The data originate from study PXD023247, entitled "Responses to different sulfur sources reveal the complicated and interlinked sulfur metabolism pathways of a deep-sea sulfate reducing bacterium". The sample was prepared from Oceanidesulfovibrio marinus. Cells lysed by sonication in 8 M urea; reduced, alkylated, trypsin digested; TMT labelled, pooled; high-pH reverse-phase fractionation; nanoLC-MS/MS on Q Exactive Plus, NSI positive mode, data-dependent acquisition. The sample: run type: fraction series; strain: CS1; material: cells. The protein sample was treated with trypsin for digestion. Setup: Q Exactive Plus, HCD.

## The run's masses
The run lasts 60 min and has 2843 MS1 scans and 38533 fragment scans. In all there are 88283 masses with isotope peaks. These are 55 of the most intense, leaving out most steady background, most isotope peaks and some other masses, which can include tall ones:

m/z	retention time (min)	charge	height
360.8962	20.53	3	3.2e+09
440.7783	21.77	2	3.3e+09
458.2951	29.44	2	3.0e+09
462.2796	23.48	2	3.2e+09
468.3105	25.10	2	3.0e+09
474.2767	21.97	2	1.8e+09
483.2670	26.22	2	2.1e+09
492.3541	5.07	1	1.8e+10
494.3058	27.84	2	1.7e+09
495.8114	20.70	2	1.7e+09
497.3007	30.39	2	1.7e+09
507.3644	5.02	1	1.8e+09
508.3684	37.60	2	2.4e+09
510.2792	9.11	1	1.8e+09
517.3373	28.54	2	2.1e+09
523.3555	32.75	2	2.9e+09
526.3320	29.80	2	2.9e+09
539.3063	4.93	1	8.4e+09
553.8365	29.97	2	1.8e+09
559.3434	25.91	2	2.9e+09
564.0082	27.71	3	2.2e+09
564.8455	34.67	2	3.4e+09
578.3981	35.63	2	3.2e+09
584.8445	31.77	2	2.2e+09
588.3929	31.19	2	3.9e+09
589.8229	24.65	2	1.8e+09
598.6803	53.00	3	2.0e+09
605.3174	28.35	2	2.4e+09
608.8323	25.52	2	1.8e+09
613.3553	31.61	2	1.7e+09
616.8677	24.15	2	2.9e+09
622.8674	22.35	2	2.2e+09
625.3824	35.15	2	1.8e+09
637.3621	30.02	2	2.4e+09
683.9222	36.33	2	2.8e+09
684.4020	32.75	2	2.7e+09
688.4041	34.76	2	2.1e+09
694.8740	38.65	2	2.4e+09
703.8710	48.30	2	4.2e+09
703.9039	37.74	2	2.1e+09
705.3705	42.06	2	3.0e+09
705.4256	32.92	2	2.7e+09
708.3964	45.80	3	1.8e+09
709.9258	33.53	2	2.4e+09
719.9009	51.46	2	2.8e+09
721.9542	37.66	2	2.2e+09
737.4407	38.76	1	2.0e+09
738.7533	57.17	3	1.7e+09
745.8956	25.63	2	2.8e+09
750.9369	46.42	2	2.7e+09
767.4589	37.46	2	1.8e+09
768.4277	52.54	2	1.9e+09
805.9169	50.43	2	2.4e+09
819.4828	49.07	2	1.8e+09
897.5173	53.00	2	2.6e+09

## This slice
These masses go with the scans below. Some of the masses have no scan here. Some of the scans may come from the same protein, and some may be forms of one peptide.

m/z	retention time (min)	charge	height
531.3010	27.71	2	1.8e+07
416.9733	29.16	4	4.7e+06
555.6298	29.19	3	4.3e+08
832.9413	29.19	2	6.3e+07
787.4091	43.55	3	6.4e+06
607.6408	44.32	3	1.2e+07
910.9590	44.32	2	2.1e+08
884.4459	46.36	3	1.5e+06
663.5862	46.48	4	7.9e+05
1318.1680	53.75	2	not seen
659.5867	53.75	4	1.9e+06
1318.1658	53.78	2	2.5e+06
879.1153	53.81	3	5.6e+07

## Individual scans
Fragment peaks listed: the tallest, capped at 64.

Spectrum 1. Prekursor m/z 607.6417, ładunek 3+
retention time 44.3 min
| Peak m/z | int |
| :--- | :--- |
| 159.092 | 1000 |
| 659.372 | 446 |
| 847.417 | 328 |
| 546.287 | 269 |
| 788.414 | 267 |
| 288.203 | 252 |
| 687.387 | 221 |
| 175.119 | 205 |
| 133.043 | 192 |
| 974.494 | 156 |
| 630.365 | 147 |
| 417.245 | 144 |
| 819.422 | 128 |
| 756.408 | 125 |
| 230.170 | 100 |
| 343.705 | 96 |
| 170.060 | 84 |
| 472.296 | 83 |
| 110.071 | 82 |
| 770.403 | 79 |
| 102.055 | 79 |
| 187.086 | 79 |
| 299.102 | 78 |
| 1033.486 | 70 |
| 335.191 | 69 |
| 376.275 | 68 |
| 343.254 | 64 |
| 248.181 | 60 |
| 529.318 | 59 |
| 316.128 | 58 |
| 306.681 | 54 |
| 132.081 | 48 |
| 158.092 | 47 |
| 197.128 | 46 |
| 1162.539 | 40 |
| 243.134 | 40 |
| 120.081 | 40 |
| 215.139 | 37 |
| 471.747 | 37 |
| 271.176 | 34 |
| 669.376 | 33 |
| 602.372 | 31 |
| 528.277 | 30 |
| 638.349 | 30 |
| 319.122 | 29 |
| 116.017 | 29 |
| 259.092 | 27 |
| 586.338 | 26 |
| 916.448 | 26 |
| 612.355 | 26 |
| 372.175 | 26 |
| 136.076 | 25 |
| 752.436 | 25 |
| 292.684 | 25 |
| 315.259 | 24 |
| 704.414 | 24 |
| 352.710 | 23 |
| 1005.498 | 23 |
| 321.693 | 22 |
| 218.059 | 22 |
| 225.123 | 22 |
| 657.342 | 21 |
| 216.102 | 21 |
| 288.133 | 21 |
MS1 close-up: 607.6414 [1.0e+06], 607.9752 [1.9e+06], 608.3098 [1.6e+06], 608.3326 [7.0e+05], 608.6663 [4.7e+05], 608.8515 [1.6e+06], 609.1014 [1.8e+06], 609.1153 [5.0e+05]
Hits:
#1 [TMT6plex]-LEGTGC[Carbamidomethyl]WELEELR [confident]
Fragment ions: 102.06 = Imm-E, 133.04 = Imm-C(cam), 158.09 = y1-NH3, 159.09 = Imm-W, 175.12 = y1, 215.14 = int. EL-CO, 218.06 = int. GC[Carbamidomethyl], 225.12 = int. EL-H2O, 230.17 = intact tag, 243.13 = int. EL, 259.09 = int. EE, 271.18 = y2-NH3, 288.13 = int. WE-CO, 288.20 = y2, 315.26 = a1, 316.13 = int. WE, 343.25 = b1, 372.18 = int. ELE, 417.25 = y3, 472.30 = b2, 528.28 = y4-H2O, 529.32 = b3, 546.29 = y4, 602.37 = a4, 612.36 = b4-H2O, 630.37 = b4, 659.37 = y5, 669.38 = b5-H2O, 687.39 = b5, 770.40 = y6-H2O, 788.41 = y6, 819.42 = a6, 847.42 = b6, 974.49 = y7, 1162.54 = b8

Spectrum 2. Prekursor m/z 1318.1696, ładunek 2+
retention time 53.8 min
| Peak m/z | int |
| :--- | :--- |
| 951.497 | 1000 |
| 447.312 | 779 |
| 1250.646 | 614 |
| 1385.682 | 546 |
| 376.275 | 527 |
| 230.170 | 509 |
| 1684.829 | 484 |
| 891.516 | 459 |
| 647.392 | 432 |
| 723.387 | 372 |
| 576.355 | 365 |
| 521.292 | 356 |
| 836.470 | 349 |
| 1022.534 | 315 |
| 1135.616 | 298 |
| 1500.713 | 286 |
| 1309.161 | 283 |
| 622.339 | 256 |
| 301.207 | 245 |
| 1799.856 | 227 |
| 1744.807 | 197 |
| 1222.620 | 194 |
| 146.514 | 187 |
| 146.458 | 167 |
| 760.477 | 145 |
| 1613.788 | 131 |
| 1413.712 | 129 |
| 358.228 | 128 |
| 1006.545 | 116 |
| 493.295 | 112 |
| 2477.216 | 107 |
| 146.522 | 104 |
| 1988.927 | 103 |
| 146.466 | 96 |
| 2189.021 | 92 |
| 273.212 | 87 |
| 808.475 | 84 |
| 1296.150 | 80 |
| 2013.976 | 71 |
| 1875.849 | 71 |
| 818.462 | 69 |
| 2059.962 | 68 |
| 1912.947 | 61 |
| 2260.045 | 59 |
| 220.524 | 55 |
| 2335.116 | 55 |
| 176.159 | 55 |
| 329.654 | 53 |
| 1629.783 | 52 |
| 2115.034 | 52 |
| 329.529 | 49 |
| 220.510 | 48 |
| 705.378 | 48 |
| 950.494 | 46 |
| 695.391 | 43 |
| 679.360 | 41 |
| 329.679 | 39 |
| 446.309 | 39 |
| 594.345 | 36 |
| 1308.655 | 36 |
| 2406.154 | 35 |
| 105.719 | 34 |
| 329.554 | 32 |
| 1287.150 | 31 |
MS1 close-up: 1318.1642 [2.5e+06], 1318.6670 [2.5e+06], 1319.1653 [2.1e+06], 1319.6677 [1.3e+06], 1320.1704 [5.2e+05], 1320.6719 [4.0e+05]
Hits:
#1 [TMT6plex]-AGYTTIDALDYSEDMLAEAK[TMT6plex] [confident]
Fragment ions: 230.17 = intact tag, 273.21 = a1, 301.21 = b1, 358.23 = b2, 376.28 = y1, 447.31 = y2, 493.30 = a3, 521.29 = b3, 576.36 = y3, 594.35 = a4, 622.34 = b4, 647.39 = y4, 695.39 = a5, 705.38 = b5-H2O, 723.39 = b5, 760.48 = y5, 808.48 = a6, 818.46 = b6-H2O, 836.47 = b6, 891.52 = y6, 951.50 = b7, 1006.55 = y7, 1022.53 = b8, 1135.62 = b9, 1222.62 = y9, 1250.65 = b10, 1309.16 = precursor-H2O^2+, 1385.68 = y10, 1413.71 = b11, 1613.79 = y12, 1629.78 = b13, 1684.83 = y13, 1744.81 = b14, 1799.86 = y14, 1875.85 = b15, 1912.95 = y15, 1988.93 = b16, 2013.98 = y16, 2059.96 = b17, 2115.03 = y17, 2189.02 = b18, 2260.05 = b19, 2335.12 = y19

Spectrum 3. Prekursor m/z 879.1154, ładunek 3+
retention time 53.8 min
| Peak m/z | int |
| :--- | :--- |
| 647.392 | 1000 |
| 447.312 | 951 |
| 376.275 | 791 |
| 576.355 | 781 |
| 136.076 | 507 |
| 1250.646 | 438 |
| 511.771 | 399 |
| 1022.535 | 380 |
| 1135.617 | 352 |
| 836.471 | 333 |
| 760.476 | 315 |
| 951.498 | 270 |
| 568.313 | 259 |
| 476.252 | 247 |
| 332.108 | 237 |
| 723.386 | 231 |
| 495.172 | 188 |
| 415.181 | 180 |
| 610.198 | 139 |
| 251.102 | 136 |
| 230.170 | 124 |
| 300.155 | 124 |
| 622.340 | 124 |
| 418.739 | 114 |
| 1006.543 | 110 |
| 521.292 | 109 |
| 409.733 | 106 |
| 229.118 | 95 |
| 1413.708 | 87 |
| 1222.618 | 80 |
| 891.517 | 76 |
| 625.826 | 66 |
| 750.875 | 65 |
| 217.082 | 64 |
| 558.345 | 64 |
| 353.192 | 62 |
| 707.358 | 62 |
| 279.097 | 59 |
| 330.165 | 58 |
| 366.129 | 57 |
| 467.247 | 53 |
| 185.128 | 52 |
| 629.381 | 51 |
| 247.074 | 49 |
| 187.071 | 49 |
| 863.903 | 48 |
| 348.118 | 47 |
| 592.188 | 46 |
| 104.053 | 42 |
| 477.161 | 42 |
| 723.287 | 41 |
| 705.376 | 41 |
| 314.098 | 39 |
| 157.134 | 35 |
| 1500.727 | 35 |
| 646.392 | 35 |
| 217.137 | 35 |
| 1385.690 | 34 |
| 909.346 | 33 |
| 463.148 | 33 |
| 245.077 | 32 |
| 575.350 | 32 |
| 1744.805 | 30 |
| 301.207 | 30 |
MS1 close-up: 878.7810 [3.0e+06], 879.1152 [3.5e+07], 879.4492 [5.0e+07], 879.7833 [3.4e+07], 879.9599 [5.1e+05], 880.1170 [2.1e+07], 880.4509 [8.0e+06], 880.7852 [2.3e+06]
Same neutral mass as scan 2, in a different charge state and at about the same time. The peaks in common include that scan's y2, y3, y4, y5, y6, y7, y9 and y10.
Hits:
#1 [TMT6plex]-AGYTTIDALDYSEDMLAEAK[TMT6plex] [confident]
Fragment ions: 104.05 = Imm-M, 136.08 = Imm-Y, 157.13 = int. AL-CO, 185.13 = int. AL, 187.07 = int. DA, 217.08 = int. SE, 229.12 = int. ID, 230.17 = intact tag, 245.08 = int. ED, 247.07 = int. DM, 251.10 = int. YS, 279.10 = int. DY, 300.16 = int. IDA, 301.21 = b1, 314.10 = int. SED-H2O, 330.17 = int. TID, 332.11 = int. SED, 348.12 = int. DYS-H2O, 366.13 = int. DYS, 376.28 = y1, 415.18 = int. DALD, 447.31 = y2, 463.15 = int. SEDM, 495.17 = int. DYSE, 521.29 = b3, 558.35 = y3-H2O, 576.36 = y3, 622.34 = b4, 629.38 = y4-H2O, 647.39 = y4, 705.38 = b5-H2O, 723.39 = b5, 760.48 = y5, 836.47 = b6, 891.52 = y6, 951.50 = b7, 1006.54 = y7, 1022.54 = b8, 1135.62 = b9, 1222.62 = y9, 1250.65 = b10, 1385.69 = y10, 1413.71 = b11, 1500.73 = b12, 1744.81 = b14

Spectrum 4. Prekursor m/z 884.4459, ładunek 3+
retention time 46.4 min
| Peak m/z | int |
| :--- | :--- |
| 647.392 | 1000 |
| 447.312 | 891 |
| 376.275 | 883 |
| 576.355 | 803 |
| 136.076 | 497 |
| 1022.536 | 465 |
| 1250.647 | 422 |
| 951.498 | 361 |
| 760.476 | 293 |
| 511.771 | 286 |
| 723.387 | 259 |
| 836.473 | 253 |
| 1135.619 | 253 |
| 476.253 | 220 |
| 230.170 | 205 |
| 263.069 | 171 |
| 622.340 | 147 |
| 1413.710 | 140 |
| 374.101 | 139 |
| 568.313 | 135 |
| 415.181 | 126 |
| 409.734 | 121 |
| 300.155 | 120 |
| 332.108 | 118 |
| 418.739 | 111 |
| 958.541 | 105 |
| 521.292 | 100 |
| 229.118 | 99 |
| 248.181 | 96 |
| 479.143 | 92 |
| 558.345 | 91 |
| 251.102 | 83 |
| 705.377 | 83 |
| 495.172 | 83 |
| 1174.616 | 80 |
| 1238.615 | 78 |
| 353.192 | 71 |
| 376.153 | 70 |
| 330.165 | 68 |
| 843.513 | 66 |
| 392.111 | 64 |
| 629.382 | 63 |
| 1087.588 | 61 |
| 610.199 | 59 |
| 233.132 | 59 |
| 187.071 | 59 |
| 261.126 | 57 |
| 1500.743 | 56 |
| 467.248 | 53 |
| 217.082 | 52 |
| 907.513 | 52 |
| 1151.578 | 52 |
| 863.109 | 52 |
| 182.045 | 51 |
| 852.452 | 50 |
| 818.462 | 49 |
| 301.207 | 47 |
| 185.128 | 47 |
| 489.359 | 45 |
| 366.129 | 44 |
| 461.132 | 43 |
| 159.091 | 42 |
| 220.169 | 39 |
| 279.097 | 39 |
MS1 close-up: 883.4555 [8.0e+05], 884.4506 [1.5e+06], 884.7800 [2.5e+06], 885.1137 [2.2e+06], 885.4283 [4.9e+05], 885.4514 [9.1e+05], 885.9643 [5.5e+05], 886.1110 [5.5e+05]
Compared with scan 2, the neutral mass is about 15.99 Da heavier. Recurring here: that scan's b9, b10, b11, y1, y2, y3, y4 and y5. Shifted by that mass: scan 2's y6 to 907.51, y9 to 1238.62.
Hits:
#1 [TMT6plex]-AGYTTIDALDYSEDM[Oxidation]LAEAK[TMT6plex] [confident]
Fragment ions: 136.08 = Imm-Y, 185.13 = int. AL, 187.07 = int. DA, 217.08 = int. SE, 229.12 = int. ID, 230.17 = intact tag, 233.13 = int. M[Oxidation]L-CO, 251.10 = int. YS, 261.13 = int. M[Oxidation]L, 263.07 = int. DM[Oxidation], 279.10 = int. DY, 300.16 = int. IDA, 301.21 = b1, 330.17 = int. TID, 332.11 = int. SED, 366.13 = int. DYS, 374.10 = int. EDM[Oxidation]-H2O, 376.15 = int. DM[Oxidation]L, 376.28 = y1, 392.11 = int. EDM[Oxidation], 415.18 = int. DALD, 447.31 = y2, 479.14 = int. SEDM[Oxidation], 495.17 = int. DYSE, 511.77 = y7^2+, 521.29 = b3, 558.35 = y3-H2O, 576.36 = y3, 622.34 = b4, 629.38 = y4-H2O, 647.39 = y4, 705.38 = b5-H2O, 723.39 = b5, 760.48 = y5, 818.46 = b6-H2O, 836.47 = b6, 843.51 = y6-CH4SO, 863.11 = precursor-CH4SO^3+, 907.51 = y6, 951.50 = b7, 958.54 = y7-CH4SO, 1022.54 = b8, 1087.59 = y8-CH4SO, 1135.62 = b9, 1151.58 = y8, 1174.62 = y9-CH4SO, 1238.62 = y9, 1250.65 = b10, 1413.71 = b11, 1500.74 = b12

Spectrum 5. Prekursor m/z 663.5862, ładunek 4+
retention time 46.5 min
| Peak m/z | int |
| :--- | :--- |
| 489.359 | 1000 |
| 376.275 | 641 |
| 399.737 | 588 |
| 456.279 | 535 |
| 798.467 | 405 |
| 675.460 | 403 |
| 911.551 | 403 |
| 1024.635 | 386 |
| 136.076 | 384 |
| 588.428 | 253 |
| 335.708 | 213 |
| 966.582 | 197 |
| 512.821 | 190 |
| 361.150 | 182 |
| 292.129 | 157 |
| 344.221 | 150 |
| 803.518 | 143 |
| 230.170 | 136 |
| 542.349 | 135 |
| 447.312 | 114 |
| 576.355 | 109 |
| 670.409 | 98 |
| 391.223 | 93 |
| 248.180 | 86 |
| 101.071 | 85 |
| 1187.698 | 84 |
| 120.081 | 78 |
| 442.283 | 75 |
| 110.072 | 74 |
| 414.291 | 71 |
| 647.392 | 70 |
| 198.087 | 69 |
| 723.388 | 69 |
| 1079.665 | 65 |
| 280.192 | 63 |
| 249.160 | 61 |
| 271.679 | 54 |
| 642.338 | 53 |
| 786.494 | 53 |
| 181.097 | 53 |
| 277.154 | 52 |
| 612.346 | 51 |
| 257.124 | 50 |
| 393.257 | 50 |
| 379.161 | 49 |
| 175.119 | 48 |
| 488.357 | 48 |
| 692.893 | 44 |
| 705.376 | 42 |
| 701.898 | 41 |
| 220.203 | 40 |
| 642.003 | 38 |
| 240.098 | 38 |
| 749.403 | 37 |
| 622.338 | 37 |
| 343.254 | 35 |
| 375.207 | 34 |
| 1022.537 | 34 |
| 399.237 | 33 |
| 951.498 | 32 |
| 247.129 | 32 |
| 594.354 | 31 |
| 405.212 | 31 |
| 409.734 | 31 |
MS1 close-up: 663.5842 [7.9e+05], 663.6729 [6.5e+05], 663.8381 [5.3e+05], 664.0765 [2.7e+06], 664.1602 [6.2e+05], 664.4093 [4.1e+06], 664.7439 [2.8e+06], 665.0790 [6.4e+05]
Same neutral mass as scan 4, at another charge and at about the same time. Recurring here: scan 4's b4, b5, b7, b8, y1, y2, y3 and y4.
Hits:
#1 [TMT6plex]-AGYTTIDALDYSEDM[Oxidation]LAEAK[TMT6plex] [fairly confident]
Fragment ions: 136.08 = Imm-Y, 230.17 = intact tag, 376.28 = y1, 447.31 = y2, 576.36 = y3, 622.34 = b4, 647.39 = y4, 705.38 = b5-H2O, 723.39 = b5, 951.50 = b7, 1022.54 = b8
Probably co-isolated: [TMT6plex]-LAQQQIIYQSVLK[TMT6plex]/3 at m/z 664.08, with 414.29 = b2, 489.36 = y2, 542.35 = b3, 588.43 = y3, 670.41 = b4, 675.46 = y4, 798.47 = b5, 803.52 = y5, 911.55 = b6, 966.58 = y6, 1024.64 = b7, 1079.67 = y7, 1187.70 = b8

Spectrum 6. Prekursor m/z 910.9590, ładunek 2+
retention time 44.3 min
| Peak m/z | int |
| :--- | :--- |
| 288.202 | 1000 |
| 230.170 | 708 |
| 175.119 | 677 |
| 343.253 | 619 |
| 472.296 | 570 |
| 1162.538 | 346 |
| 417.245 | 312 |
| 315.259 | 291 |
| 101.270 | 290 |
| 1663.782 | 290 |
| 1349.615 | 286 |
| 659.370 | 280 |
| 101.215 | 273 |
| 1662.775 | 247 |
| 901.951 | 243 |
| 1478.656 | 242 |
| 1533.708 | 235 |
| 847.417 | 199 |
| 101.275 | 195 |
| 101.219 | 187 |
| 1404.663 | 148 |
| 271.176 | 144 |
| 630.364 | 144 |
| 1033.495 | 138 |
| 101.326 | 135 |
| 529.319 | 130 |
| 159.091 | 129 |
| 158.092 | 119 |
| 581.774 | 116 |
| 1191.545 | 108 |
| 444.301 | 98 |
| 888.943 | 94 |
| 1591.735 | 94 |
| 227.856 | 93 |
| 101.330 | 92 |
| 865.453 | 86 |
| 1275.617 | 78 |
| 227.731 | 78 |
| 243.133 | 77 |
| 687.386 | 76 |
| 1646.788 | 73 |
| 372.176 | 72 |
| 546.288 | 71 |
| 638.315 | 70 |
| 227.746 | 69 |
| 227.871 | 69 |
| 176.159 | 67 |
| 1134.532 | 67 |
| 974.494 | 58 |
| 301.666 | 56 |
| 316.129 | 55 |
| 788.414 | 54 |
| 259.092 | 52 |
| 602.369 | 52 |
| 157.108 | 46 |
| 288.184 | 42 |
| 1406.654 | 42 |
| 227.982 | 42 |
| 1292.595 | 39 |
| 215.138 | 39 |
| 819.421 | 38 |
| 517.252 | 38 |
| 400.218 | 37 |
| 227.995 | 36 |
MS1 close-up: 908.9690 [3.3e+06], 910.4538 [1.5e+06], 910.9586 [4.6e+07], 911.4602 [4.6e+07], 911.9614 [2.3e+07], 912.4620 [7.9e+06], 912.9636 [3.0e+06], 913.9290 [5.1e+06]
Same neutral mass as scan 1, at another charge and at about the same time. Recurring here: scan 1's b8, y1, y2, y3, y4, y5, y6 and y7.
Hits:
#1 [TMT6plex]-LEGTGC[Carbamidomethyl]WELEELR [confident]
Fragment ions: 157.11 = y1-H2O, 158.09 = y1-NH3, 159.09 = Imm-W, 175.12 = y1, 215.14 = int. EL-CO, 230.17 = intact tag, 243.13 = int. EL, 259.09 = int. EE, 271.18 = y2-NH3, 288.20 = y2, 315.26 = a1, 316.13 = int. WE, 343.25 = b1, 372.18 = int. ELE, 400.22 = y3-NH3, 417.25 = y3, 444.30 = a2, 472.30 = b2, 529.32 = b3, 546.29 = y4, 602.37 = a4, 630.36 = b4, 659.37 = y5, 687.39 = b5, 788.41 = y6, 819.42 = a6, 847.42 = b6, 901.95 = precursor-H2O^2+, 974.49 = y7, 1033.50 = b7, 1134.53 = y8, 1162.54 = b8, 1191.55 = y9, 1275.62 = b9, 1292.60 = y10, 1349.62 = y11, 1404.66 = b10, 1478.66 = y12, 1533.71 = b11, 1646.79 = b12

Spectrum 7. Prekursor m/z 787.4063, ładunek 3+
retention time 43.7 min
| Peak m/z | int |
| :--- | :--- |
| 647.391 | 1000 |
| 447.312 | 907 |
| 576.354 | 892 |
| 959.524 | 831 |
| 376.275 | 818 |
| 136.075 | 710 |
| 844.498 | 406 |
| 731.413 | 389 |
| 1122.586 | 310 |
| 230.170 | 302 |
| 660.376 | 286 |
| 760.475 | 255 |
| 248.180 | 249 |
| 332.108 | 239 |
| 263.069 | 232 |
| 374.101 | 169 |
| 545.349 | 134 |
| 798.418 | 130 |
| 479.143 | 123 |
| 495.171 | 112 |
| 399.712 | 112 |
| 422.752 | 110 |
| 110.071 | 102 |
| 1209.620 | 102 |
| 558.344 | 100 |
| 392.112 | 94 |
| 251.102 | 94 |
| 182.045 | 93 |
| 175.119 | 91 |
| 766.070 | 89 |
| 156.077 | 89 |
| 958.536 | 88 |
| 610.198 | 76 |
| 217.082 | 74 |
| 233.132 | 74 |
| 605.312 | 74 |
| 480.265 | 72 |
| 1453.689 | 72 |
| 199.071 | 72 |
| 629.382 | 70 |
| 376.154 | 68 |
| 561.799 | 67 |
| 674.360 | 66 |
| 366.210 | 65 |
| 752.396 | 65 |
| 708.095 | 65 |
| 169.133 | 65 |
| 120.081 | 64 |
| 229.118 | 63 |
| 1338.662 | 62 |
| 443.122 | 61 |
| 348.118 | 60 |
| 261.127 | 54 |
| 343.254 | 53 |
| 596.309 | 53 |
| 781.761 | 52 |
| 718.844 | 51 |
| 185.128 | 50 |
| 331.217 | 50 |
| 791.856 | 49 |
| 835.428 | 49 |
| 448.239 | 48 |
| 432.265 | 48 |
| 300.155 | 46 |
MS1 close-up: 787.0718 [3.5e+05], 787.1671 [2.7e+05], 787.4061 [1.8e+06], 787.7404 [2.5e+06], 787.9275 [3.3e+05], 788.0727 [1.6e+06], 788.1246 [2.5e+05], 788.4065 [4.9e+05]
Relative to scan 5, this peptide measures about 291.12 Da lighter. Shared peaks include scan 5's y1, y2, y3 and y4. Shifted by that mass: that scan's b4 to 331.22 (b1 here), b5 to 432.27 (b2 here), b7 to 660.38 (b4 here), b8 to 731.41 (b5 here).
Hits:
#1 [TMT6plex]-TTIDALDYSEDM[Oxidation]LAEAK[TMT6plex] [confident]
Fragment ions: 136.08 = Imm-Y, 185.13 = int. AL, 199.07 = int. SE-H2O, 217.08 = int. SE, 229.12 = int. ID, 230.17 = intact tag, 233.13 = int. M[Oxidation]L-CO, 251.10 = int. YS, 261.13 = int. M[Oxidation]L, 263.07 = int. DM[Oxidation], 300.16 = int. IDA, 331.22 = b1, 332.11 = int. SED, 374.10 = int. EDM[Oxidation]-H2O, 376.15 = int. DM[Oxidation]L, 376.28 = y1, 392.11 = int. EDM[Oxidation], 432.27 = b2, 447.31 = y2, 479.14 = int. SEDM[Oxidation], 495.17 = int. DYSE, 545.35 = b3, 558.34 = y3-H2O, 576.35 = y3, 629.38 = y4-H2O, 647.39 = y4, 660.38 = b4, 731.41 = b5, 760.48 = y5, 766.07 = precursor-CH4SO^3+, 844.50 = b6, 958.54 = y7-CH4SO, 959.52 = b7, 1122.59 = b8, 1209.62 = b9, 1338.66 = b10, 1453.69 = b11

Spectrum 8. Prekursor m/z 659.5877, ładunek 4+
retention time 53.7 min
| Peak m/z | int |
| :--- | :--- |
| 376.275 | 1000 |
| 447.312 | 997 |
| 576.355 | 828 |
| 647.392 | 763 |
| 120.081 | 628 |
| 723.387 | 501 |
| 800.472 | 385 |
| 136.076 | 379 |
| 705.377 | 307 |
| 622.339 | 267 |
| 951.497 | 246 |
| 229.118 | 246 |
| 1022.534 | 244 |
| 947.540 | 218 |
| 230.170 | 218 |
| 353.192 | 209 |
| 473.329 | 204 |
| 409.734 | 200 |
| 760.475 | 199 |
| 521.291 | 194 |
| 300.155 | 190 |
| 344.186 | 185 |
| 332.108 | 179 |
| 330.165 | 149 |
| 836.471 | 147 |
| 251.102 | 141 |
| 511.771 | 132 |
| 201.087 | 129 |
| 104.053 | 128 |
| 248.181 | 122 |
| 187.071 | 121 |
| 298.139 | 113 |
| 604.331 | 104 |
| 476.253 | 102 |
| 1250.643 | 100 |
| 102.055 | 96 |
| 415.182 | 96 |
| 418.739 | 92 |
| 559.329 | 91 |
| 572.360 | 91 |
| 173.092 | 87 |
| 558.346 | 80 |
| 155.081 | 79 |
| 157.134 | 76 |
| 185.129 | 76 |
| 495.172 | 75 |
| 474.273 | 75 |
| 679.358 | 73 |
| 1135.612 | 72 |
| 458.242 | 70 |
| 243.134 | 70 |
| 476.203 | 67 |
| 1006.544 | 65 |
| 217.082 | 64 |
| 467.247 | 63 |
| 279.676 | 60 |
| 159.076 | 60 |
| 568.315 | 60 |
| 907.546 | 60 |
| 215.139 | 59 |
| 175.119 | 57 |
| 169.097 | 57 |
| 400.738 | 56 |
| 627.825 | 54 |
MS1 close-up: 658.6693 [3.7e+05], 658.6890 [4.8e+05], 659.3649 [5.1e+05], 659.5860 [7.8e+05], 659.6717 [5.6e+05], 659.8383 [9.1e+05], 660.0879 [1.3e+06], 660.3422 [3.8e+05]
Same neutral mass as scan 3, in a different charge state and at about the same time. Recurring here: scan 3's b9, b10, y1, y2, y3, y4, y5 and y7.
Hits:
#1 [TMT6plex]-AGYTTIDALDYSEDMLAEAK[TMT6plex] [confident]
Fragment ions: 102.06 = Imm-E, 104.05 = Imm-M, 136.08 = Imm-Y, 157.13 = int. AL-CO, 159.08 = int. DA-CO, 173.09 = int. AE-CO, 185.13 = int. AL, 187.07 = int. DA, 201.09 = int. AE, 215.14 = int. TI, 217.08 = int. SE, 229.12 = int. ID, 230.17 = intact tag, 251.10 = int. YS, 279.68 = y3-H2O^2+, 300.16 = int. IDA, 330.17 = int. TID, 332.11 = int. SED, 376.28 = y1, 415.18 = int. DALD, 447.31 = y2, 495.17 = int. DYSE, 521.29 = b3, 558.35 = y3-H2O, 559.33 = y3-NH3, 576.36 = y3, 604.33 = b4-H2O, 622.34 = b4, 647.39 = y4, 705.38 = b5-H2O, 723.39 = b5, 760.48 = y5, 836.47 = b6, 951.50 = b7, 1006.54 = y7, 1022.53 = b8, 1135.61 = b9, 1250.64 = b10

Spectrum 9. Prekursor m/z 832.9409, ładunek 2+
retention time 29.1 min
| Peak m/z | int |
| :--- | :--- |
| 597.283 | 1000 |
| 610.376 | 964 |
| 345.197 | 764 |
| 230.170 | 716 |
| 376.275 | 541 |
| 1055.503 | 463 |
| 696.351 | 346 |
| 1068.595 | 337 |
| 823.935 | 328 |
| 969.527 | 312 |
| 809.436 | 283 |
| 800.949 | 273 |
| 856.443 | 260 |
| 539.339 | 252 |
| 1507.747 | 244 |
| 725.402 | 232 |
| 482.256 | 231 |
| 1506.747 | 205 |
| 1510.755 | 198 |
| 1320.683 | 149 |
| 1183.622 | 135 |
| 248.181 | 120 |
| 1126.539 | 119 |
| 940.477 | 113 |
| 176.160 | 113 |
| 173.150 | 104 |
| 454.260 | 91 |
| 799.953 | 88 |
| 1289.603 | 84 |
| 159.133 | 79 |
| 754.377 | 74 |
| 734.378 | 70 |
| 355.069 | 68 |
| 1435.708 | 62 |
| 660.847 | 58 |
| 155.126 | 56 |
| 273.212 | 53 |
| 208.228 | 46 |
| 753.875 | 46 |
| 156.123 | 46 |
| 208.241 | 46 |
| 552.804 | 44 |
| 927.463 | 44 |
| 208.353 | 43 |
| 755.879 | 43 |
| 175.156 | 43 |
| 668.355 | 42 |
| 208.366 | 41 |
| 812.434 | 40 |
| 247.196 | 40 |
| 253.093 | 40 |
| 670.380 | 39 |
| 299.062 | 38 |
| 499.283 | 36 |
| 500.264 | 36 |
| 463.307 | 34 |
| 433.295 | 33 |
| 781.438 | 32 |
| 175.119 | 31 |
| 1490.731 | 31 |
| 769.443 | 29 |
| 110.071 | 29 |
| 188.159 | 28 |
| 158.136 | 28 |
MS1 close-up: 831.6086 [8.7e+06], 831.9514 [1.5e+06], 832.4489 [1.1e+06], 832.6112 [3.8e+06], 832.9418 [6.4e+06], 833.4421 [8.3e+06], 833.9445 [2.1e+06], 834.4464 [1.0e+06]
Hits:
#1 [TMT6plex]-DHDVLMDAYK[TMT6plex] [confident]
Fragment ions: 110.07 = Imm-H, 230.17 = intact tag, 253.09 = int. HD, 345.20 = b1, 376.28 = y1, 454.26 = a2, 482.26 = b2, 539.34 = y2, 597.28 = b3, 610.38 = y3, 660.85 = y9^2+, 668.36 = a4, 696.35 = b4, 725.40 = y4, 781.44 = a5, 809.44 = b5, 823.94 = precursor-H2O^2+, 856.44 = y5, 940.48 = b6, 969.53 = y6, 1055.50 = b7, 1068.60 = y7, 1126.54 = b8, 1183.62 = y8, 1289.60 = b9, 1320.68 = y9

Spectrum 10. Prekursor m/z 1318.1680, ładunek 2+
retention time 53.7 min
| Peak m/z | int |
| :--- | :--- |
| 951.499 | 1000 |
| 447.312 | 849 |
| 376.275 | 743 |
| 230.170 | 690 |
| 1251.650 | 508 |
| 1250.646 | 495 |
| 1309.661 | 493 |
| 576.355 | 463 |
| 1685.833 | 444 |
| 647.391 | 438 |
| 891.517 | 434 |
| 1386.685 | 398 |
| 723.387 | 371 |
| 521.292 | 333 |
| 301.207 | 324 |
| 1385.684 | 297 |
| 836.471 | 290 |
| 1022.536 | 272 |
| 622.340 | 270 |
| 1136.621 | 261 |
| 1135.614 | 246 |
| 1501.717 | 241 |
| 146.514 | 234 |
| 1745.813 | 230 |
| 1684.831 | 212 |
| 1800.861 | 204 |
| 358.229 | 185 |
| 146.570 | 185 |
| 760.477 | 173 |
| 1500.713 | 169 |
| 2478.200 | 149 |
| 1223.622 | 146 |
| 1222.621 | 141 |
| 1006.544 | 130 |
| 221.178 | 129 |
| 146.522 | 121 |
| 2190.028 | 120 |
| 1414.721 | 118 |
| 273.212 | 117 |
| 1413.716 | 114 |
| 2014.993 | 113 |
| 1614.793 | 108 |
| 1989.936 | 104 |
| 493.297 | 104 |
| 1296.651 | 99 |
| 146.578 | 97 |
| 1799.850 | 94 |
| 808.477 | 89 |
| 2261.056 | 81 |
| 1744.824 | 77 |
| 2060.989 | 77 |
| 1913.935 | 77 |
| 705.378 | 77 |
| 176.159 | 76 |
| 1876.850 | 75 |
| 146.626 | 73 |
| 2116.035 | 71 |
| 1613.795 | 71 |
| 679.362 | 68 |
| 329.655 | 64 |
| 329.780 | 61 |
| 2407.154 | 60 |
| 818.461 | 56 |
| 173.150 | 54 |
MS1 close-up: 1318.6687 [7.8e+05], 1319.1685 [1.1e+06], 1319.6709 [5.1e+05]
The same neutral mass as scan 8, at another charge and at about the same time. Recurring here: that scan's b9, b10, y1, y2, y3, y4, y5 and y7.
Hits:
#1 [TMT6plex]-AGYTTIDALDYSEDMLAEAK[TMT6plex] [confident]
Fragment ions: 230.17 = intact tag, 273.21 = a1, 301.21 = b1, 358.23 = b2, 376.28 = y1, 447.31 = y2, 493.30 = a3, 521.29 = b3, 576.36 = y3, 622.34 = b4, 647.39 = y4, 705.38 = b5-H2O, 723.39 = b5, 760.48 = y5, 808.48 = a6, 818.46 = b6-H2O, 836.47 = b6, 891.52 = y6, 951.50 = b7, 1006.54 = y7, 1022.54 = b8, 1135.61 = b9, 1136.62 = b9 M+1, 1222.62 = y9, 1223.62 = y9 M+1, 1250.65 = b10, 1251.65 = b10 M+1, 1309.66 = precursor-NH3^2+, 1385.68 = y10, 1386.69 = y10 M+1, 1413.72 = b11, 1414.72 = b11 M+1, 1613.80 = y12, 1614.79 = y12 M+1, 1684.83 = y13, 1744.82 = b14, 1799.85 = y14, 2261.06 = y18-NH3

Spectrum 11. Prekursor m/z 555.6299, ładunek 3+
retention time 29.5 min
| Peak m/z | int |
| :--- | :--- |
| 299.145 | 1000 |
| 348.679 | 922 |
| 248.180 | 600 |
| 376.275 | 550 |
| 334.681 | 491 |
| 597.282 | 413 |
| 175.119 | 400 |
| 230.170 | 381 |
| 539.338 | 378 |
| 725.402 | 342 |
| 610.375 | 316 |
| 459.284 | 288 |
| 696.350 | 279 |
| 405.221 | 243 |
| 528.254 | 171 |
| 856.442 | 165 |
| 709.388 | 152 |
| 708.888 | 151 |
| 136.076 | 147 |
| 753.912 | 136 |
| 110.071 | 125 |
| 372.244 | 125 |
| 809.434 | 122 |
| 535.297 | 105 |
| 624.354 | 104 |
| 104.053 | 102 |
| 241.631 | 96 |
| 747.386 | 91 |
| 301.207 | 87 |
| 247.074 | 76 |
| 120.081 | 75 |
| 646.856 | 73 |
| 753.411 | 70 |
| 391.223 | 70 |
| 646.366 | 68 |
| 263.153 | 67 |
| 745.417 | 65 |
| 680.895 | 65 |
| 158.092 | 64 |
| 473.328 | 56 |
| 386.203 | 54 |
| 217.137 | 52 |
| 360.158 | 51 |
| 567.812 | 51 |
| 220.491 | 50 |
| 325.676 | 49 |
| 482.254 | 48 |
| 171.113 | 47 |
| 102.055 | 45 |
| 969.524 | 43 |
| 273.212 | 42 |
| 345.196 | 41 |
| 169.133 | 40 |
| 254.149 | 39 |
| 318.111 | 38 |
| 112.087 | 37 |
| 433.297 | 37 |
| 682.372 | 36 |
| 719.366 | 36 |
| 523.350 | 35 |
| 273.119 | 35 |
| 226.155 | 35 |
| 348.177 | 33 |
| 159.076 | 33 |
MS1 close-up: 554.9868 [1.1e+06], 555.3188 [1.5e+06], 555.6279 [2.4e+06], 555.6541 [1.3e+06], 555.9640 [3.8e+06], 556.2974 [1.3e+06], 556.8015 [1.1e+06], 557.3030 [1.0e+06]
Same neutral mass as scan 9, in a different charge state and at about the same time. Shared peaks include that scan's b4, b5, y1, y2, y3, y4, y5 and y6.
Hits:
#1 [TMT6plex]-DHDVLMDAYK[TMT6plex] [confident]
Fragment ions: 104.05 = Imm-M, 110.07 = Imm-H, 136.08 = Imm-Y, 230.17 = intact tag, 241.63 = b2^2+, 247.07 = int. MD, 299.15 = b3^2+, 318.11 = int. MDA, 345.20 = b1, 348.68 = b4^2+, 360.16 = int. LMD, 376.28 = y1, 405.22 = b5^2+, 482.25 = b2, 528.25 = b7^2+, 539.34 = y2, 597.28 = b3, 610.38 = y3, 696.35 = b4, 725.40 = y4, 809.43 = b5, 856.44 = y5, 969.52 = y6

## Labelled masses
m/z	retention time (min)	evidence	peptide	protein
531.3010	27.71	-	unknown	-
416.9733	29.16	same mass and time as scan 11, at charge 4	[TMT6plex]-DHDVLMDAYK[TMT6plex]	Class I SAM-dependent methyltransferase (A0ABX6NLR6)
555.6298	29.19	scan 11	[TMT6plex]-DHDVLMDAYK[TMT6plex]	Class I SAM-dependent methyltransferase (A0ABX6NLR6)
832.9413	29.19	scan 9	[TMT6plex]-DHDVLMDAYK[TMT6plex]	Class I SAM-dependent methyltransferase (A0ABX6NLR6)
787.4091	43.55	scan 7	[TMT6plex]-TTIDALDYSEDM[Oxidation]LAEAK[TMT6plex]	Class I SAM-dependent methyltransferase (A0ABX6NLR6)
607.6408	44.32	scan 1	[TMT6plex]-LEGTGC[Carbamidomethyl]WELEELR	Class I SAM-dependent methyltransferase (A0ABX6NLR6)
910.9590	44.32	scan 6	[TMT6plex]-LEGTGC[Carbamidomethyl]WELEELR	Class I SAM-dependent methyltransferase (A0ABX6NLR6)
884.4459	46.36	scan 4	[TMT6plex]-AGYTTIDALDYSEDM[Oxidation]LAEAK[TMT6plex]	Class I SAM-dependent methyltransferase (A0ABX6NLR6)
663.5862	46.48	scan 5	[TMT6plex]-AGYTTIDALDYSEDM[Oxidation]LAEAK[TMT6plex]	Class I SAM-dependent methyltransferase (A0ABX6NLR6)
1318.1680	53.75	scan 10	[TMT6plex]-AGYTTIDALDYSEDMLAEAK[TMT6plex]	Class I SAM-dependent methyltransferase (A0ABX6NLR6)
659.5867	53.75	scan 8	[TMT6plex]-AGYTTIDALDYSEDMLAEAK[TMT6plex]	Class I SAM-dependent methyltransferase (A0ABX6NLR6)
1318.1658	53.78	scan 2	[TMT6plex]-AGYTTIDALDYSEDMLAEAK[TMT6plex]	Class I SAM-dependent methyltransferase (A0ABX6NLR6)
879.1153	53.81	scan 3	[TMT6plex]-AGYTTIDALDYSEDMLAEAK[TMT6plex]	Class I SAM-dependent methyltransferase (A0ABX6NLR6)

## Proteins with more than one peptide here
- Scans 1, 2, 3, 4, 5, 6, 7, 8, 9, 10 and 11: 4 peptides of Class I SAM-dependent methyltransferase (E8L03_19635, A0ABX6NLR6). These scans cover residues 14-23, 76-95 and 172-184 of its 205 residues.